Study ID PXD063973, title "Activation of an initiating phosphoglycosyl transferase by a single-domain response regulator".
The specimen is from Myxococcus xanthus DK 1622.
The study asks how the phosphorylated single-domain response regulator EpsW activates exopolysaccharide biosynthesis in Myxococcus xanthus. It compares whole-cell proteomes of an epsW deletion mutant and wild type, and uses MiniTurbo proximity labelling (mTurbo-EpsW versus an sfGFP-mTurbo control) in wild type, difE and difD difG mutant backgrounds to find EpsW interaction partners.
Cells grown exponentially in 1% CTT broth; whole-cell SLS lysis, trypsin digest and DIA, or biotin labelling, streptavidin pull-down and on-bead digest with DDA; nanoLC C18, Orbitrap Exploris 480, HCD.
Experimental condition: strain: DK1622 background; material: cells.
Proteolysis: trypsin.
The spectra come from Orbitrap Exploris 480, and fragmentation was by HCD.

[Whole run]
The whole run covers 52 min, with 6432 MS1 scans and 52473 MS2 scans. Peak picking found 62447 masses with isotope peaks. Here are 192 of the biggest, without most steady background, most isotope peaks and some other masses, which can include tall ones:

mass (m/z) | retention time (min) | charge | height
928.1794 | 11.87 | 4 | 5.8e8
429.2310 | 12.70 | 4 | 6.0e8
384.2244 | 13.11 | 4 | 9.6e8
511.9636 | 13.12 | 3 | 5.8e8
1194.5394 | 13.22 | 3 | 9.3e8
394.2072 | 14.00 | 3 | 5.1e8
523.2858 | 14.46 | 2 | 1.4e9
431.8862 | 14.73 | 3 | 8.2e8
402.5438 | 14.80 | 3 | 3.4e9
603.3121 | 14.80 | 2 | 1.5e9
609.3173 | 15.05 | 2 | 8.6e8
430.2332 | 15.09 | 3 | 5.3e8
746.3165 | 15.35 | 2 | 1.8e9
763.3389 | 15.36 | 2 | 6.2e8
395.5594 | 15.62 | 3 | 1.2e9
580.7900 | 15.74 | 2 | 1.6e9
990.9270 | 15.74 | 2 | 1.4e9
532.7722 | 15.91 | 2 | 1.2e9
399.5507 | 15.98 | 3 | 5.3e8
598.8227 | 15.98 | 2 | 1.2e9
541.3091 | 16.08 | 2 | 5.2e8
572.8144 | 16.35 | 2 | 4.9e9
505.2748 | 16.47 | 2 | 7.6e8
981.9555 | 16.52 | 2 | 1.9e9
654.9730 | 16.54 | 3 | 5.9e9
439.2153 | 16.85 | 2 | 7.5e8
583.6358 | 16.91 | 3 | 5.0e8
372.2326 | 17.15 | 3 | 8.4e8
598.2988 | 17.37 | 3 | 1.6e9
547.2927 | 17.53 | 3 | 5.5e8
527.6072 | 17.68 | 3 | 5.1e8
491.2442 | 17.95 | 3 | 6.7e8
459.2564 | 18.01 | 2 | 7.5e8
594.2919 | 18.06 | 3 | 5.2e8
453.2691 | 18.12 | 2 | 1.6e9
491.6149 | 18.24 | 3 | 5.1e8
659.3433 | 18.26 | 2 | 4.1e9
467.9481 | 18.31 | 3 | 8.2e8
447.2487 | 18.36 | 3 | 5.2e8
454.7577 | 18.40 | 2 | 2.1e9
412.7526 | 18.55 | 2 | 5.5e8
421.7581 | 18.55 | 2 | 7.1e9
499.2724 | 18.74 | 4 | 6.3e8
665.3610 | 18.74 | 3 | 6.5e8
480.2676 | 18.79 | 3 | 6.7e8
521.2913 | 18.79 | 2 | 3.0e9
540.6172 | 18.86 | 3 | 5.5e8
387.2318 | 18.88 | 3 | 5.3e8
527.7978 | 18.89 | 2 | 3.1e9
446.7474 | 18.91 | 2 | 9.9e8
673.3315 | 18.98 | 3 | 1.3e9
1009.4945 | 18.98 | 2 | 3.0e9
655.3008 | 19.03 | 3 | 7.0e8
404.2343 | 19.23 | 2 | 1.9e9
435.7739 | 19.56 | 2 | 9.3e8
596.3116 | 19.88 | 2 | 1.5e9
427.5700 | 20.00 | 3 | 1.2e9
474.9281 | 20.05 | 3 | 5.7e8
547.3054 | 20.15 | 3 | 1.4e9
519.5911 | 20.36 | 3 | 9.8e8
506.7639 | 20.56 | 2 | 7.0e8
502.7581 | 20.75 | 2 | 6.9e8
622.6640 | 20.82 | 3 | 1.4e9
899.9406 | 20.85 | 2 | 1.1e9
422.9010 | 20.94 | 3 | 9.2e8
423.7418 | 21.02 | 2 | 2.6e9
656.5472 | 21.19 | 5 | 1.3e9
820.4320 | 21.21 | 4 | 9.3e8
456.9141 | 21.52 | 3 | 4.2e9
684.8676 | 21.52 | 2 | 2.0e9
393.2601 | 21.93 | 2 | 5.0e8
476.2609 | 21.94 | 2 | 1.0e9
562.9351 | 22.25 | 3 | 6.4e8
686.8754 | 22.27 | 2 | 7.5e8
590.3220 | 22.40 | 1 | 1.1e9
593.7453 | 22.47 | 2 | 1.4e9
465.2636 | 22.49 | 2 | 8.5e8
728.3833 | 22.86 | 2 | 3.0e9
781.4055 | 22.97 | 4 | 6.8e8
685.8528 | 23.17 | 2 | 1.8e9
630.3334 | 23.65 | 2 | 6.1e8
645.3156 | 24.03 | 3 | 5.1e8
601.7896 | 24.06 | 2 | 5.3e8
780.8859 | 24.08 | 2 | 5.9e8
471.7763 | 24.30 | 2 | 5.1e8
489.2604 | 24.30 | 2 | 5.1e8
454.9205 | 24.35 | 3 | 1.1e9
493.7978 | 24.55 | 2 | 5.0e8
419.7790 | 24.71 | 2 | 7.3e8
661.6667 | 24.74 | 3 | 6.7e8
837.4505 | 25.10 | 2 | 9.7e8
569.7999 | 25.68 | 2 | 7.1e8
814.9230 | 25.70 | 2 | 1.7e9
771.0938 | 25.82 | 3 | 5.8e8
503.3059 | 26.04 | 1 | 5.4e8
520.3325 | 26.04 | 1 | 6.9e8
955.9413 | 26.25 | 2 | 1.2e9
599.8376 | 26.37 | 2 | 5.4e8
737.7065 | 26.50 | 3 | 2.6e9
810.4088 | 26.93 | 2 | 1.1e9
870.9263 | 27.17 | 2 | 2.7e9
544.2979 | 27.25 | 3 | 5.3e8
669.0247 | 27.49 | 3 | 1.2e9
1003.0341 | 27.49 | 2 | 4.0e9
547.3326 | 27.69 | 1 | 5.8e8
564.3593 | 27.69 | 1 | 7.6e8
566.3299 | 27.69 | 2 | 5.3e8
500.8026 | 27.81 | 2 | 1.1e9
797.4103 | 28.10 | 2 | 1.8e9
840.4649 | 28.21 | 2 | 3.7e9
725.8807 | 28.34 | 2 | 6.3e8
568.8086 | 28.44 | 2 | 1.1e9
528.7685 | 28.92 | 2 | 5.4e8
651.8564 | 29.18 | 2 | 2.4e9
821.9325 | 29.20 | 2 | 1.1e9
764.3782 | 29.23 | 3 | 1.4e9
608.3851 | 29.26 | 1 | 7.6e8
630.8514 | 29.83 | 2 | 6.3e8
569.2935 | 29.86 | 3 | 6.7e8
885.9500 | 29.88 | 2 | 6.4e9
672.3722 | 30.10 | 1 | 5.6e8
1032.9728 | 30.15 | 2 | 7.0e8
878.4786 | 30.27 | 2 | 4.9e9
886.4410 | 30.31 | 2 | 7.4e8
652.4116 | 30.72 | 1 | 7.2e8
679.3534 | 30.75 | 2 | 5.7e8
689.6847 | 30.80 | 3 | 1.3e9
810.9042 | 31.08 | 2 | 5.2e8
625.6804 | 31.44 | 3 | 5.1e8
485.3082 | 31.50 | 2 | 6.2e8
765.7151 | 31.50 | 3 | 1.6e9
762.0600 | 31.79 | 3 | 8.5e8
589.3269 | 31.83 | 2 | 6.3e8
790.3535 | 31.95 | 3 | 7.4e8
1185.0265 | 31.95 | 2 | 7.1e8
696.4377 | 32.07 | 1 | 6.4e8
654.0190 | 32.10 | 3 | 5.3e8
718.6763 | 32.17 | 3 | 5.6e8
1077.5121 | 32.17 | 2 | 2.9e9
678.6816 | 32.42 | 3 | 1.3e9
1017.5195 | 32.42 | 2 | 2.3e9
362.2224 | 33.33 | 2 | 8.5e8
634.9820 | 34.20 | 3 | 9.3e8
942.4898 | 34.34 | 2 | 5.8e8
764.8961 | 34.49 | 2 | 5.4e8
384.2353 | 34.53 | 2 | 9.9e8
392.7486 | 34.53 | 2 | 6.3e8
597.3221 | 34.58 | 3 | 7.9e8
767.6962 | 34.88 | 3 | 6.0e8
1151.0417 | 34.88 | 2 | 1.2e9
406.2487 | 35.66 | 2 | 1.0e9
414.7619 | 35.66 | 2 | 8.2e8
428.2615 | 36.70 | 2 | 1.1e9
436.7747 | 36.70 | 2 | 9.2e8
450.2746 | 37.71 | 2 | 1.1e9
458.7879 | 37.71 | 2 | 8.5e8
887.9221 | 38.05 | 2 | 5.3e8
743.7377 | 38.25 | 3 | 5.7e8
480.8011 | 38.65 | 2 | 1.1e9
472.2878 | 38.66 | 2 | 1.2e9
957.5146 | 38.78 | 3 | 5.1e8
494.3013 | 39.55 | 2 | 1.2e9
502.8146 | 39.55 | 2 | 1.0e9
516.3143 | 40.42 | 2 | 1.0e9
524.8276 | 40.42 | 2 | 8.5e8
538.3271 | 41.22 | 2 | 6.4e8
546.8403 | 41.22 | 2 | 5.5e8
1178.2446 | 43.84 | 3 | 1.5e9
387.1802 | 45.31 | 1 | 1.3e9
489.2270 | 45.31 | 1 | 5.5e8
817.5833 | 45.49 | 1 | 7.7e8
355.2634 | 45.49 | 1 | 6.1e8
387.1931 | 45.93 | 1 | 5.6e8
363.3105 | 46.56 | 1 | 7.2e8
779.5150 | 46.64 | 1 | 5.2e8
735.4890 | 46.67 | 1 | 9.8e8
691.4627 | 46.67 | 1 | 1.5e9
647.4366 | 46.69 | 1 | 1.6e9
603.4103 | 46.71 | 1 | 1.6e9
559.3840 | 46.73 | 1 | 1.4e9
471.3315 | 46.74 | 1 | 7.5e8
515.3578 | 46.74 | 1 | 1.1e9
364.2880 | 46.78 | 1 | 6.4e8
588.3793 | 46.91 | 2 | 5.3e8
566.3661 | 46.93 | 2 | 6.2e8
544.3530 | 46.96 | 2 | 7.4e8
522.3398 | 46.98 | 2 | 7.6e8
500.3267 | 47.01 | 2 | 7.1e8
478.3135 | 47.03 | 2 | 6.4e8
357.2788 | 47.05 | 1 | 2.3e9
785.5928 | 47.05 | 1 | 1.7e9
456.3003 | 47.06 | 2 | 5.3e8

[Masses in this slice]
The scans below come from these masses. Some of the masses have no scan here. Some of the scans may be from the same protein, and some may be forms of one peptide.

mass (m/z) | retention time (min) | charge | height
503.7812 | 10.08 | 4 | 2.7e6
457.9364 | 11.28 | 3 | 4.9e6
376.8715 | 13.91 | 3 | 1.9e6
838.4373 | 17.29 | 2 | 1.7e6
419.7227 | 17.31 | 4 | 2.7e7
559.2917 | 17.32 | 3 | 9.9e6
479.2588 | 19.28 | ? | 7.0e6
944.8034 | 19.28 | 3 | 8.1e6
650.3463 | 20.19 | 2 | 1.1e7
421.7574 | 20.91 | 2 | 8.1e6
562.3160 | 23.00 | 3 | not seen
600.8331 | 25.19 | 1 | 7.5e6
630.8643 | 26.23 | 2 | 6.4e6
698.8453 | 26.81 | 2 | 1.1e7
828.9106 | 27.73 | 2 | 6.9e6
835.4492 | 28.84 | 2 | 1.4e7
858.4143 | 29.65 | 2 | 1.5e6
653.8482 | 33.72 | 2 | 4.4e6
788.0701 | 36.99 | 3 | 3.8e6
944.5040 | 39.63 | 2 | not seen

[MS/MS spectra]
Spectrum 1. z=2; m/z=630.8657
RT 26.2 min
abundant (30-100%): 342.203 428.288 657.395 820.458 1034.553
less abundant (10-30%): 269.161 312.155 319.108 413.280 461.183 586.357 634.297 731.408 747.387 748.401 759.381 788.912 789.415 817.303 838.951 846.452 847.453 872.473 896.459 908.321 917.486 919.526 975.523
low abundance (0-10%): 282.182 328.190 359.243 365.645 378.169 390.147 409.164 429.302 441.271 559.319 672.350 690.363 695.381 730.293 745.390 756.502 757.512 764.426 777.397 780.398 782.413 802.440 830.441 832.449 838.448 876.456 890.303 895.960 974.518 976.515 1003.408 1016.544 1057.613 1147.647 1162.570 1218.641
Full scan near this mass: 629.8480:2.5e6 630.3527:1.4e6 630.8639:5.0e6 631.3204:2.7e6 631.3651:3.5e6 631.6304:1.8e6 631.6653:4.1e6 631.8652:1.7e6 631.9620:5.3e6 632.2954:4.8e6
Identified fragments:
282.182	PLA internal
328.190	IDV internal
342.203	b3+
378.169	DVY internal
413.280	a4+
428.288	y4+
441.271	b4+
586.357	y6+
657.395	y7+
802.440	y8-H2O+
820.458	y8+
919.526	y9+
1016.544	y10-H2O+
1034.553	y10+
1147.647	y11+
Plausible peptides: {"IIDVYAGTPLAK": "secure"}

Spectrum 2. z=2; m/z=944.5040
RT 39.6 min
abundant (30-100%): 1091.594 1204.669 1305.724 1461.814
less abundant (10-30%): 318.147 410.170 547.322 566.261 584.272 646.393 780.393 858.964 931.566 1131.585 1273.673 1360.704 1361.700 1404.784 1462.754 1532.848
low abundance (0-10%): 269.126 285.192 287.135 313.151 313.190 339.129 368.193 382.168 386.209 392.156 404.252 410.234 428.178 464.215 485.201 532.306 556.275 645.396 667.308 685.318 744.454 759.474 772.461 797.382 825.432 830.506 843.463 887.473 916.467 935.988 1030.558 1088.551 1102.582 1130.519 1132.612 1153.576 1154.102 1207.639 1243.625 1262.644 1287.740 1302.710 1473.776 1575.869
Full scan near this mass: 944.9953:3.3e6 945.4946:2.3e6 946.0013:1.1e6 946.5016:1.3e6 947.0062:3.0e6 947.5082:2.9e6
Identified fragments:
285.192	a4+
313.190	b4+
772.461	y8+
935.988	parent-NH3++
1030.558	y10+
1131.585	y11+
1262.644	y12+
1462.754	y14+
Plausible peptides: {"AAGLLSLMTEEGLEGVVAK": "favoured"}
Probable co-eluting peptide: DGPSAGVTIC(cam)TALVSALTR, charge 2, m/z 944.99; its peaks: b5+ 428.178, b6+ 485.201, y5+ 547.322, b7+ 584.272, y6+ 646.393, b8+ 685.318, y7+ 759.474, y9+ 931.566, y10+ 1091.594, b12+ 1130.519, y12+ 1305.724, y14+ 1461.814

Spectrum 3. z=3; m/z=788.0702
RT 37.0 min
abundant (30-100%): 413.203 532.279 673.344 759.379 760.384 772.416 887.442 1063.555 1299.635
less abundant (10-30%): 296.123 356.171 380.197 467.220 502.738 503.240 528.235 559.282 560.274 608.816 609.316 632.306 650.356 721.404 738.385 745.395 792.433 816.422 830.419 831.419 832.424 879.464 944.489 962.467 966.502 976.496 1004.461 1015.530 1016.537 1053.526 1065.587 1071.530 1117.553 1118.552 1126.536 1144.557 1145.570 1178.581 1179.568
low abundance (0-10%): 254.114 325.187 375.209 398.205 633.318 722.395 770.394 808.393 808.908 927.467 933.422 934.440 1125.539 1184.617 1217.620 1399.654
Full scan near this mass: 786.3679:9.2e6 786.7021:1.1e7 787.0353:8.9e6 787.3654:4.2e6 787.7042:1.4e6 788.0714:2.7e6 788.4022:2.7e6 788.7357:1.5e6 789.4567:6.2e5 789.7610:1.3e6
Identified fragments:
356.171	b3+
413.203	DPSL internal
503.240	b4+
532.279	y10++
650.356	y5+
673.344	b6+
721.404	y6+
738.385	y14++
772.416	b7+
792.433	y7+
879.464	y8+
887.442	b8+
966.502	y9+
1053.526	b10-H2O+
1063.555	y10+
1071.530	b10+
1178.581	y11+
1184.617	b11+
1299.635	b12+
Plausible peptides: {"HAFFGIVDPSLDPSSAASQFLR": "probable"}

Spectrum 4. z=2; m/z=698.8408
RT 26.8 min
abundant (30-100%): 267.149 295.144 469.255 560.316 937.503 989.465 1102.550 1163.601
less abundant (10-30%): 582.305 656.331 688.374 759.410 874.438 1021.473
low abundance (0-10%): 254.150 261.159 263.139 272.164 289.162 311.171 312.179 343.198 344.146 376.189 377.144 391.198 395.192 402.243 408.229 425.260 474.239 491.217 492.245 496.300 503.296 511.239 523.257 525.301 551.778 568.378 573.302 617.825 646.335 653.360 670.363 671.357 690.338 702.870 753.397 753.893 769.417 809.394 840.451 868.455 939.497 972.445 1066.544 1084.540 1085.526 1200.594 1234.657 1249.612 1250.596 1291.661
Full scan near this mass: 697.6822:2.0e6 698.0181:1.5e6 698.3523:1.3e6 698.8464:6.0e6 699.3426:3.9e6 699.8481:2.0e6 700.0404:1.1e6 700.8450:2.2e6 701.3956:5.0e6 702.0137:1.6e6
Identified fragments:
261.159	FL internal
267.149	a2+
289.162	y2+
295.144	b2+
344.146	LDD internal
376.189	FLD internal
402.243	y3+
408.229	b3+
491.217	FLDD internal
503.296	y4+
523.257	b4+
551.778	y10++
560.316	y5+
670.363	y6-H2O+
688.374	y6+
690.338	parent-NH3++
759.410	y7+
874.438	y8+
972.445	y9-NH3+
989.465	y9+
1084.540	y10-H2O+
1085.526	y10-NH3+
1102.550	y10+
1249.612	y11+
Plausible peptides: {"FFLDDAQGTLNR": "probable"}

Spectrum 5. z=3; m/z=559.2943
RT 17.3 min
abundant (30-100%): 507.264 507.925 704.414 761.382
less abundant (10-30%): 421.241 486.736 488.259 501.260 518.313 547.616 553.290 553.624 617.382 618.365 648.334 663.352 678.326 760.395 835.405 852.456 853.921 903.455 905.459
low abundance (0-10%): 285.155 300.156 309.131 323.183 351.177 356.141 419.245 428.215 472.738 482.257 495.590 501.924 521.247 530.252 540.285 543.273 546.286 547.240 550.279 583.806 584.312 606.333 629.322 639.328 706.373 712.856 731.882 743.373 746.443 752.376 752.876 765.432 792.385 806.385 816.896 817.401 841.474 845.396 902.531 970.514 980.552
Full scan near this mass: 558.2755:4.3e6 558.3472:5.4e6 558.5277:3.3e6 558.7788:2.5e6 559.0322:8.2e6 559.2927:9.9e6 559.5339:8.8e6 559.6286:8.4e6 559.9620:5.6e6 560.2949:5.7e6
Identified fragments:
309.131	GHN internal
323.183	a4+
351.177	b4+
419.245	y3+
421.241	y7++
486.736	b9++
488.259	y12+++
507.264	y13+++
518.313	y4+
521.247	b10-H2O++
530.252	b10++
540.285	y14+++
553.290	parent-H2O+++
553.624	parent-NH3+++
606.333	y10++
617.382	y5+
629.322	b12++
663.352	y11++
704.414	y6+
706.373	b7+
731.882	y12++
760.395	y13++
817.401	b8-H2O+
835.405	b8+
841.474	y7+
970.514	y8+
Plausible peptides: {"GVGHNLQEHSVVMIR": "secure"}

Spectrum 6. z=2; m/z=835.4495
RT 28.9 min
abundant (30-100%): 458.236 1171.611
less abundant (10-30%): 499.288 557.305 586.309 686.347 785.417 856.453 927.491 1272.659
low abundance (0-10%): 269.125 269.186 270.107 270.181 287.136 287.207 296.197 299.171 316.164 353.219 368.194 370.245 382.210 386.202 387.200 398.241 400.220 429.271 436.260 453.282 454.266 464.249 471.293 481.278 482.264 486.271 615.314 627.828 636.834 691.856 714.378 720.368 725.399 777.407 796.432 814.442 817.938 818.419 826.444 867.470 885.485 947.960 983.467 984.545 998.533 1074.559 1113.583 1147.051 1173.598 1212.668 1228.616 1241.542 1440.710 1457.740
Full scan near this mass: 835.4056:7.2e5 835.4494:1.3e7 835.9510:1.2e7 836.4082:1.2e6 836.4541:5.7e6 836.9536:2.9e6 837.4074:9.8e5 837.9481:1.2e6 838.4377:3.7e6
Identified fragments:
269.125	GQT-H2O internal
270.181	b3+
287.136	GQT internal
299.171	LGQ internal
316.164	PFA internal
370.245	a4+
387.200	PFAA internal
398.241	b4+
400.220	LGQT internal
458.236	y4+
464.249	y9++
471.293	a5+
481.278	b5-H2O+
482.264	b5-NH3+
486.271	PFAAV internal
499.288	b5+
557.305	y5+
586.309	y11++
615.314	PFAAVE internal
627.828	y12-H2O++
636.834	y12++
686.347	y6+
691.856	y13-H2O++
720.368	y14-H2O++
725.399	b7-H2O+
777.407	y15-NH3++
785.417	y7+
796.432	b8-H2O+
814.442	b8+
826.444	parent-H2O++
856.453	y8+
867.470	b9-H2O+
885.485	b9+
927.491	y9+
984.545	b10+
1074.559	y10+
1171.611	y11+
1212.668	b12+
1272.659	y12+
1440.710	y14-NH3+
1457.740	y14+
Plausible peptides: {"VLGQTPFAAVEVPEGR": "secure"}

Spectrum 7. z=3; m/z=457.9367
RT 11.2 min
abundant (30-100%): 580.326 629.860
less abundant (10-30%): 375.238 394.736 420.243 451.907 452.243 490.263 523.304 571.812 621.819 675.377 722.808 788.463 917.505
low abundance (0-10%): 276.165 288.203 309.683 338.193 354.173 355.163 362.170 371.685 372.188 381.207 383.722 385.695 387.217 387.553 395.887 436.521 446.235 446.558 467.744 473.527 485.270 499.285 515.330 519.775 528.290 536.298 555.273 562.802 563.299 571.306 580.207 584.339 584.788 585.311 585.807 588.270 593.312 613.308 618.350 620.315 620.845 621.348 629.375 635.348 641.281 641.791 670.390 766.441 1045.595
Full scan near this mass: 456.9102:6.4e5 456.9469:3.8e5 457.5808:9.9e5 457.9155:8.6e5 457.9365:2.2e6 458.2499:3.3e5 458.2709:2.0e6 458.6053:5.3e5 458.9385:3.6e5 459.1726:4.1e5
Identified fragments:
276.165	y2+
309.683	y5++
338.193	y6++
372.188	NKE internal
375.238	y3+
387.217	y10+++
387.553	y10+++ M+1
394.736	y7++
420.243	y11+++
485.270	NKEL internal
490.263	y4+
499.285	b9++
523.304	y9++
571.812	y10-NH3++
580.326	y10++
584.339	b5+
618.350	y5+
620.845	y11-H2O++
621.348	y11-NH3++
629.860	y11++
675.377	y6+
788.463	y7+
917.505	y8+
1045.595	y9+
Plausible peptides: {"LVNKELGKDVTR": "secure"}

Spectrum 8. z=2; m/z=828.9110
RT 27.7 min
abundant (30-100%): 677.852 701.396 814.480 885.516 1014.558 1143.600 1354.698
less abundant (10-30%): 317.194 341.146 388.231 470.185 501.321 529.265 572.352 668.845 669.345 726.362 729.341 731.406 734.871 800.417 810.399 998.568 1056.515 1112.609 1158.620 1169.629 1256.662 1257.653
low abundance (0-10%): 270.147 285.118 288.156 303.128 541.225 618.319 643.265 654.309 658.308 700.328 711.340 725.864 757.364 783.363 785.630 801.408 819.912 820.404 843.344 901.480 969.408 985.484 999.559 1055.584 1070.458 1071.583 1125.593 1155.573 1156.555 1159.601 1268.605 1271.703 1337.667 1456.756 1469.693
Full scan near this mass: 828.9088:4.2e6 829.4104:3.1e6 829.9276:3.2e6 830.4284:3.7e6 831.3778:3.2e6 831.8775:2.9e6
Identified fragments:
285.118	b3-H2O+
303.128	b3+
317.194	y3+
341.146	PNE internal
388.231	y4+
470.185	PNEE internal
501.321	y5+
541.225	PNEEA internal
572.352	y6+
643.265	b6+
654.309	PNEEAL internal
668.845	y13-H2O++
669.345	y13-NH3++
677.852	y13++
701.396	y7+
725.864	y14-H2O++
726.362	y14-NH3++
734.871	y14++
814.480	y8+
819.912	parent-H2O++
820.404	parent-NH3++
843.344	b8+
885.516	y9+
1014.558	y10+
1125.593	y11-H2O+
1143.600	y11+
1257.653	y12+
1337.667	y13-NH3+
1354.698	y13+
Plausible peptides: {"STNPNEEALEALAAAR": "secure"}
Probable co-eluting peptide: SISLSGGGPAVIQDVTR, charge 2, m/z 828.95; its peaks: b3+ 288.156, y5+ 618.319, y6+ 731.406, y9+ 998.568, y10+ 1055.584, y11+ 1112.609, y12+ 1169.629, y13+ 1256.662

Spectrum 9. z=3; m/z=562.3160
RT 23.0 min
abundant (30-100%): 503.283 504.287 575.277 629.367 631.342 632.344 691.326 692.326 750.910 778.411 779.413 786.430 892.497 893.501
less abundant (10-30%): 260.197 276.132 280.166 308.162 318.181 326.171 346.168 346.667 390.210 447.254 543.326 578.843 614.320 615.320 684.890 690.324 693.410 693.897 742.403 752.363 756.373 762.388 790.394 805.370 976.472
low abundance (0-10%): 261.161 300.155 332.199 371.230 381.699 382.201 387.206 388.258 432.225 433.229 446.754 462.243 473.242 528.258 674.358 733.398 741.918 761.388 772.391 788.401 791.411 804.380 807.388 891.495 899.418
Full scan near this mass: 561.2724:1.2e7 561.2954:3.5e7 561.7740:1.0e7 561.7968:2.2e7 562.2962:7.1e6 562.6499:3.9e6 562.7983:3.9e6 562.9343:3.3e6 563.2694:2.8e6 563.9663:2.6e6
Identified fragments:
300.155	b3+
543.326	y9++
578.843	y10++
629.367	y11++
684.890	y12-NH3++
742.403	y13-NH3++
750.910	y13++
786.430	y14++
Plausible peptides: {"LADQTASALRLEQLR": "probable"}
Probable co-eluting peptide: ETLFQDQLK, charge 2, m/z 561.30; its peaks: y2+ 260.197, y3+ 388.258, y4+ 503.283, y5+ 631.342, y6+ 778.411, y7+ 891.495

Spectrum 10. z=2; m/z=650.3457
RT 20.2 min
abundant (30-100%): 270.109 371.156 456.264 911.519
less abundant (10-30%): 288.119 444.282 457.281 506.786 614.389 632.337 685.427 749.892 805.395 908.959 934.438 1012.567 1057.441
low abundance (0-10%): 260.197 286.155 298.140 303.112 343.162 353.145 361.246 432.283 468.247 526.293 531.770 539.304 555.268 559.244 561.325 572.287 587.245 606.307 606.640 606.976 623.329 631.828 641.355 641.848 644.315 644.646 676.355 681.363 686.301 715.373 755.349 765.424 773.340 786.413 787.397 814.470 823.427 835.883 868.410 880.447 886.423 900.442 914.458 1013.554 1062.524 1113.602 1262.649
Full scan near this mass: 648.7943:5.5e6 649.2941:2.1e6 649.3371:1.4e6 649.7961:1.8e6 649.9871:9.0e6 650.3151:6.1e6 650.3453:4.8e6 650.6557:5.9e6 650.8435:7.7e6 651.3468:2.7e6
Identified fragments:
270.109	b3-H2O+
288.119	b3+
298.140	PEA internal
371.156	b4-H2O+
444.282	y4+
456.264	y9++
468.247	PEAGL internal
506.786	y10++
614.389	y6+
685.427	y7+
686.301	b7+
814.470	y8+
911.519	y9+
1012.567	y10+
1113.602	y11+
Plausible peptides: {"DATTPEAGLPTVK": "secure"}
Probable co-eluting peptide: MGNFHVSIKEEDEATLK, charge 3, m/z 649.99; its peaks: y2+ 260.197, b3+ 303.112, y3+ 361.246, y4+ 432.283, y5+ 561.325, b5+ 587.245, y6+ 676.355, b7+ 773.340, y7+ 805.395, b8+ 886.423, y8+ 934.438, y11+ 1262.649

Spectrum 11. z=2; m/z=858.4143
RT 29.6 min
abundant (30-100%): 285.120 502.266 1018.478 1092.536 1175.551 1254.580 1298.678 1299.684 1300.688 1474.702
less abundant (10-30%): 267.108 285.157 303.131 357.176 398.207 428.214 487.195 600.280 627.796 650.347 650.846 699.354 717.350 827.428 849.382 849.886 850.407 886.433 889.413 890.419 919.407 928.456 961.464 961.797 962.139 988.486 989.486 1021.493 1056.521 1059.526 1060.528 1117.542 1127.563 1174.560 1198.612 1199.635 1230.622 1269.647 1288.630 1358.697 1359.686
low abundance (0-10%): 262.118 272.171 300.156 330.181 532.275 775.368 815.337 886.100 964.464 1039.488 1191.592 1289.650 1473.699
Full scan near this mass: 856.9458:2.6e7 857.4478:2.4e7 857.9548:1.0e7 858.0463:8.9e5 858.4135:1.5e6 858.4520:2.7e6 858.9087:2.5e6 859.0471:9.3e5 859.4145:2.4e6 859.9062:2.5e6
Identified fragments:
330.181	b3-H2O+
627.796	y10++
815.337	y6+
849.886	parent-NH3++
1254.580	y10+
Plausible peptides: {"LSFNPTQLEEQC(cam)HI": "outside chance"}
Probable co-eluting peptide: LGNYAAAQTAFGEYLK, charge 2, m/z 858.93; its peaks: b3+ 285.157, y7+ 827.428, y11+ 1198.612, y12+ 1269.647

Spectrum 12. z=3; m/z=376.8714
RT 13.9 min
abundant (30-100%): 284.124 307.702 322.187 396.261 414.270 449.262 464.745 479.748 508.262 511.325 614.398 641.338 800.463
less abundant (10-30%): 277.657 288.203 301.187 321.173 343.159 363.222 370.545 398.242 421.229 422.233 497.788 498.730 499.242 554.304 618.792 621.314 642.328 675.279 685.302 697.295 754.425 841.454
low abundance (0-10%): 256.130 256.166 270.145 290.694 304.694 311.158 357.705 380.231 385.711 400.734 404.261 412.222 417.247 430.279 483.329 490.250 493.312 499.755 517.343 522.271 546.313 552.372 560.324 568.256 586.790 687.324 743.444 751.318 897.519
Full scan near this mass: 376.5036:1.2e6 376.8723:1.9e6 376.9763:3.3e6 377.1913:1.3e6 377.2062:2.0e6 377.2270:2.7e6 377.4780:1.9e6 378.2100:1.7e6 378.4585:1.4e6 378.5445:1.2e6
Identified fragments:
270.145	b3-H2O+
277.657	y4++
288.203	y2+
321.173	y5++
412.222	y7-H2O++
417.247	y3+
421.229	y7++
464.745	y8++
499.755	y9-NH3++
508.262	y9++
554.304	y4+
641.338	y5+
754.425	y6+
841.454	y7+
Plausible peptides: {"LSSSLSHEIR": "secure"}
Probable co-eluting peptide: ATKLPPPGEPLTKR, charge 4, m/z 376.98; its peaks: b3+ 301.187, y3+ 404.261, b4+ 414.270, b5+ 511.325, y4+ 517.343, y5+ 614.398, y6+ 743.444, y7+ 800.463, y8+ 897.519

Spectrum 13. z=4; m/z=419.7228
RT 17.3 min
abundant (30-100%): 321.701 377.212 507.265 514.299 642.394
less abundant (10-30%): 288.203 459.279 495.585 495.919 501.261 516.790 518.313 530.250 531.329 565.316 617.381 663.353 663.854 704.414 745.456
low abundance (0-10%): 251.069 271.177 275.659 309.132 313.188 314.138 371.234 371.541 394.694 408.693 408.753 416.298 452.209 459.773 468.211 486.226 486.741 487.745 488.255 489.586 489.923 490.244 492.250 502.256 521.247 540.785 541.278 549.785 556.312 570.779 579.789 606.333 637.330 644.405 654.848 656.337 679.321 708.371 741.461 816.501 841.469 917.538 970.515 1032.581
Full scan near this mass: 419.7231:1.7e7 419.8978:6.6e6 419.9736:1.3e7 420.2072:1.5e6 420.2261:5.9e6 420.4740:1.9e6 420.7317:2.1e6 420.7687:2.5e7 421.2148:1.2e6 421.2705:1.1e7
The same neutral mass as scan 5, at another charge and at about the same time. Shared peaks include that scan's y5+, y6+, y7+, y8+, y10++, y11++, y12+++ and y13+++.
Identified fragments:
271.177	y2-NH3+
288.203	y2+
309.132	GHN internal
486.741	b9++
488.255	y12+++
501.261	b14+++
507.265	y13+++
518.313	y4+
521.247	b10-H2O++
530.250	b10++
540.785	y9-H2O++
541.278	y9-NH3++
549.785	y9++
570.779	b11-H2O++
579.789	b11++
606.333	y10++
617.381	y5+
654.848	y11-NH3++
663.353	y11++
663.854	y11++ M+1
704.414	y6+
841.469	y7+
970.515	y8+
Plausible peptides: {"GVGHNLQEHSVVMIR": "secure"}

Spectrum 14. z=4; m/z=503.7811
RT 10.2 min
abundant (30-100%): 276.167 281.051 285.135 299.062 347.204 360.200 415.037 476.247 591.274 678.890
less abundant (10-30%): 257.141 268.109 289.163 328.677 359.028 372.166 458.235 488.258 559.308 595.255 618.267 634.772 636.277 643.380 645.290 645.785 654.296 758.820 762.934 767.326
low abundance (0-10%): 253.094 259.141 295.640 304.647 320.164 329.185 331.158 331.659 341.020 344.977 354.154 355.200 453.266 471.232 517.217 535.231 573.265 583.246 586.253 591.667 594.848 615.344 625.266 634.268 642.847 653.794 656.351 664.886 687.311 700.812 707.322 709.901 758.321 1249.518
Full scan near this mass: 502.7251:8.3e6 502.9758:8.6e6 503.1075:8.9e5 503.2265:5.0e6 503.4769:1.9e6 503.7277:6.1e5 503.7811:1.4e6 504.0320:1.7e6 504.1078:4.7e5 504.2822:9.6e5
Identified fragments:
289.163	y2+
320.164	y6-NH3++
328.677	y6++
453.266	y18++++
559.308	b5+
643.380	b13++
656.351	y6+
678.890	b14++
Plausible peptides: {"MARISLTASVALAAPGGRNR": "uncertain"}
Probable co-eluting peptide: FHSYTAQTHDTQDEATR, charge 4, m/z 502.72; its peaks: y2+ 276.167, b2+ 285.135, y3+ 347.204, b3+ 372.166, y4+ 476.247, b4+ 535.231, y5+ 591.274, b5+ 636.277, b6+ 707.322

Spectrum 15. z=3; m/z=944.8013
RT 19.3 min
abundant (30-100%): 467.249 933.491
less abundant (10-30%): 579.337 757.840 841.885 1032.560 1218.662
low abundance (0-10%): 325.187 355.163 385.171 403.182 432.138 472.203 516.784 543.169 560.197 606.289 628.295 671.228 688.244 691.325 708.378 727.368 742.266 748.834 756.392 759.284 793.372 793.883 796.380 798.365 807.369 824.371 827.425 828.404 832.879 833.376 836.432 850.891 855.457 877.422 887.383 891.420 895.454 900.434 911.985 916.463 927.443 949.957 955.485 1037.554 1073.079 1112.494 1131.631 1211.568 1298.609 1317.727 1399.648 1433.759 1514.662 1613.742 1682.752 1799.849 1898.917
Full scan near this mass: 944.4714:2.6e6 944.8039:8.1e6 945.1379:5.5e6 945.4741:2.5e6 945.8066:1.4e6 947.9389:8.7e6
Identified fragments:
325.187	PQV internal
355.163	PQE internal
403.182	VSTD internal
432.138	b4+
467.249	y8++
516.784	y9++
543.169	b6-NH3+
560.197	b6+
579.337	y5+
606.289	b12++
628.295	PQVSTD internal
671.228	b7-NH3+
688.244	b7+
691.325	b14-H2O++
708.378	y6+
742.266	b8-NH3+
748.834	b15-H2O++
757.840	b15++
759.284	b8+
798.365	b16-H2O++
807.369	b16++
836.432	y7+
841.885	b17-H2O++
850.891	b17++
887.383	b9+
891.420	b18-H2O++
900.434	b18++
916.463	y8-NH3+
933.491	y8+
949.957	b19++
1032.560	y9+
1112.494	b11+
1131.631	y10+
1211.568	b12+
1218.662	y11+
1298.609	b13+
1317.727	y12+
1399.648	b14+
1514.662	b15+
1613.742	b16+
1682.752	b17-H2O+
1799.849	b18+
1898.917	b19+
Plausible peptides: {"DSNDGAQAKPQVSTDVSVVPQEPHVAR picked at isotope +1": "secure"}

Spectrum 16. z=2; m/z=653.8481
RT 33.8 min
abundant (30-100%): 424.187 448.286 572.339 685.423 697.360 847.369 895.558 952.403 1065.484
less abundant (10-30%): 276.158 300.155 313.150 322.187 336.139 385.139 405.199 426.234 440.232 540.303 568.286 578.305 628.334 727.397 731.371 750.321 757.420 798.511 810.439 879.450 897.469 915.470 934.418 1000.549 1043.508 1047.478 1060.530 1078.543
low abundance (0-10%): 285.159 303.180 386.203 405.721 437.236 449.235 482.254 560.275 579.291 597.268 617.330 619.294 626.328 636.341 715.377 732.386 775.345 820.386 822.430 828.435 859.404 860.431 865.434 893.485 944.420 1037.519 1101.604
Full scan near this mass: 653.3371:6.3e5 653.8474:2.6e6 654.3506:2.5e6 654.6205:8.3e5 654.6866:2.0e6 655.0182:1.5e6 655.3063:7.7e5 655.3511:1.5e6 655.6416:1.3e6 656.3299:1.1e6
Identified fragments:
386.203	b4+
482.254	b5-NH3+
628.334	b6+
727.397	b7+
810.439	b8-H2O+
828.435	b8+
897.469	b9-H2O+
915.470	b9+
1060.530	b10-H2O+
1078.543	b10+
Plausible peptides: {"LTNGIEVTSYIP": "probable"}

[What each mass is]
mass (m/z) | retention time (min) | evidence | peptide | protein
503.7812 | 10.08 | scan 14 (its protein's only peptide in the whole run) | MARISLTASVALAAPGGRNR (uncertain) | Uncharacterized protein (Q1D7C6), if the peptide is right (rests on one peptide)
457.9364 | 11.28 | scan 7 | LVNKELGKDVTR | pkn6
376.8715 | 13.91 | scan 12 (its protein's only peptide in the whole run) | LSSSLSHEIR | mrpA (rests on one peptide)
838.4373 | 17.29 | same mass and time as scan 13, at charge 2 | GVGHNLQEHSVVMIR | rpsL
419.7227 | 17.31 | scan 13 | GVGHNLQEHSVVMIR | rpsL
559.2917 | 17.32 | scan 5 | GVGHNLQEHSVVMIR | rpsL
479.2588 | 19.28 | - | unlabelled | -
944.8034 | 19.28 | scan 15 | DSNDGAQAKPQVSTDVSVVPQEPHVAR picked at isotope +1 | pkn6
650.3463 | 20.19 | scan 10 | DATTPEAGLPTVK | pkn6
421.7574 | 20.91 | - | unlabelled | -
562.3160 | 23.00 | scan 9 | LADQTASALRLEQLR | Lipoprotein (Q1CWS1)
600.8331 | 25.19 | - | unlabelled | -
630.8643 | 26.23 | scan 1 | IIDVYAGTPLAK | Lipoprotein (Q1CWS1)
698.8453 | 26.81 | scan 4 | FFLDDAQGTLNR | Lipoprotein (Q1CWS1)
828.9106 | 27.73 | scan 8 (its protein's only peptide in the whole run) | STNPNEEALEALAAAR | DUF485 domain-containing protein (Q1D029) (rests on one peptide)
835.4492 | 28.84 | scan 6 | VLGQTPFAAVEVPEGR | pkn6
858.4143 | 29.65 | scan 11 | LSFNPTQLEEQC(cam)HI (only a guess) | LGB of Bos taurus, a contaminant, if the peptide is right
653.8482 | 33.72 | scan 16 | LTNGIEVTSYIP | rpsL
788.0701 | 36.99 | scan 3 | HAFFGIVDPSLDPSSAASQFLR | Lipoprotein (Q1CWS1)
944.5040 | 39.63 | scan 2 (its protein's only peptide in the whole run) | AAGLLSLMTEEGLEGVVAK (uncertain) | Response regulator (Q1D4J1), if the peptide is right (rests on one peptide)

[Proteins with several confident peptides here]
- Scans 1, 3, 4 and 9: 4 peptides of Lipoprotein (MXAN_7039, Q1CWS1). These scans cover residues 131-142, 237-251, 575-586 and 971-992 of its 1015 residues.
- Scans 5, 13 and 16: 2 peptides of Small ribosomal subunit protein uS12 (rpsL, Q1D779). These scans cover residues 57-83 of its 123 residues.
- Scans 6, 7, 10 and 15: 4 peptides of Serine/threonine-protein kinase pkn6 (pkn6, P54738). These scans cover residues 551-590, 660-675 and 680-691 of its 710 residues.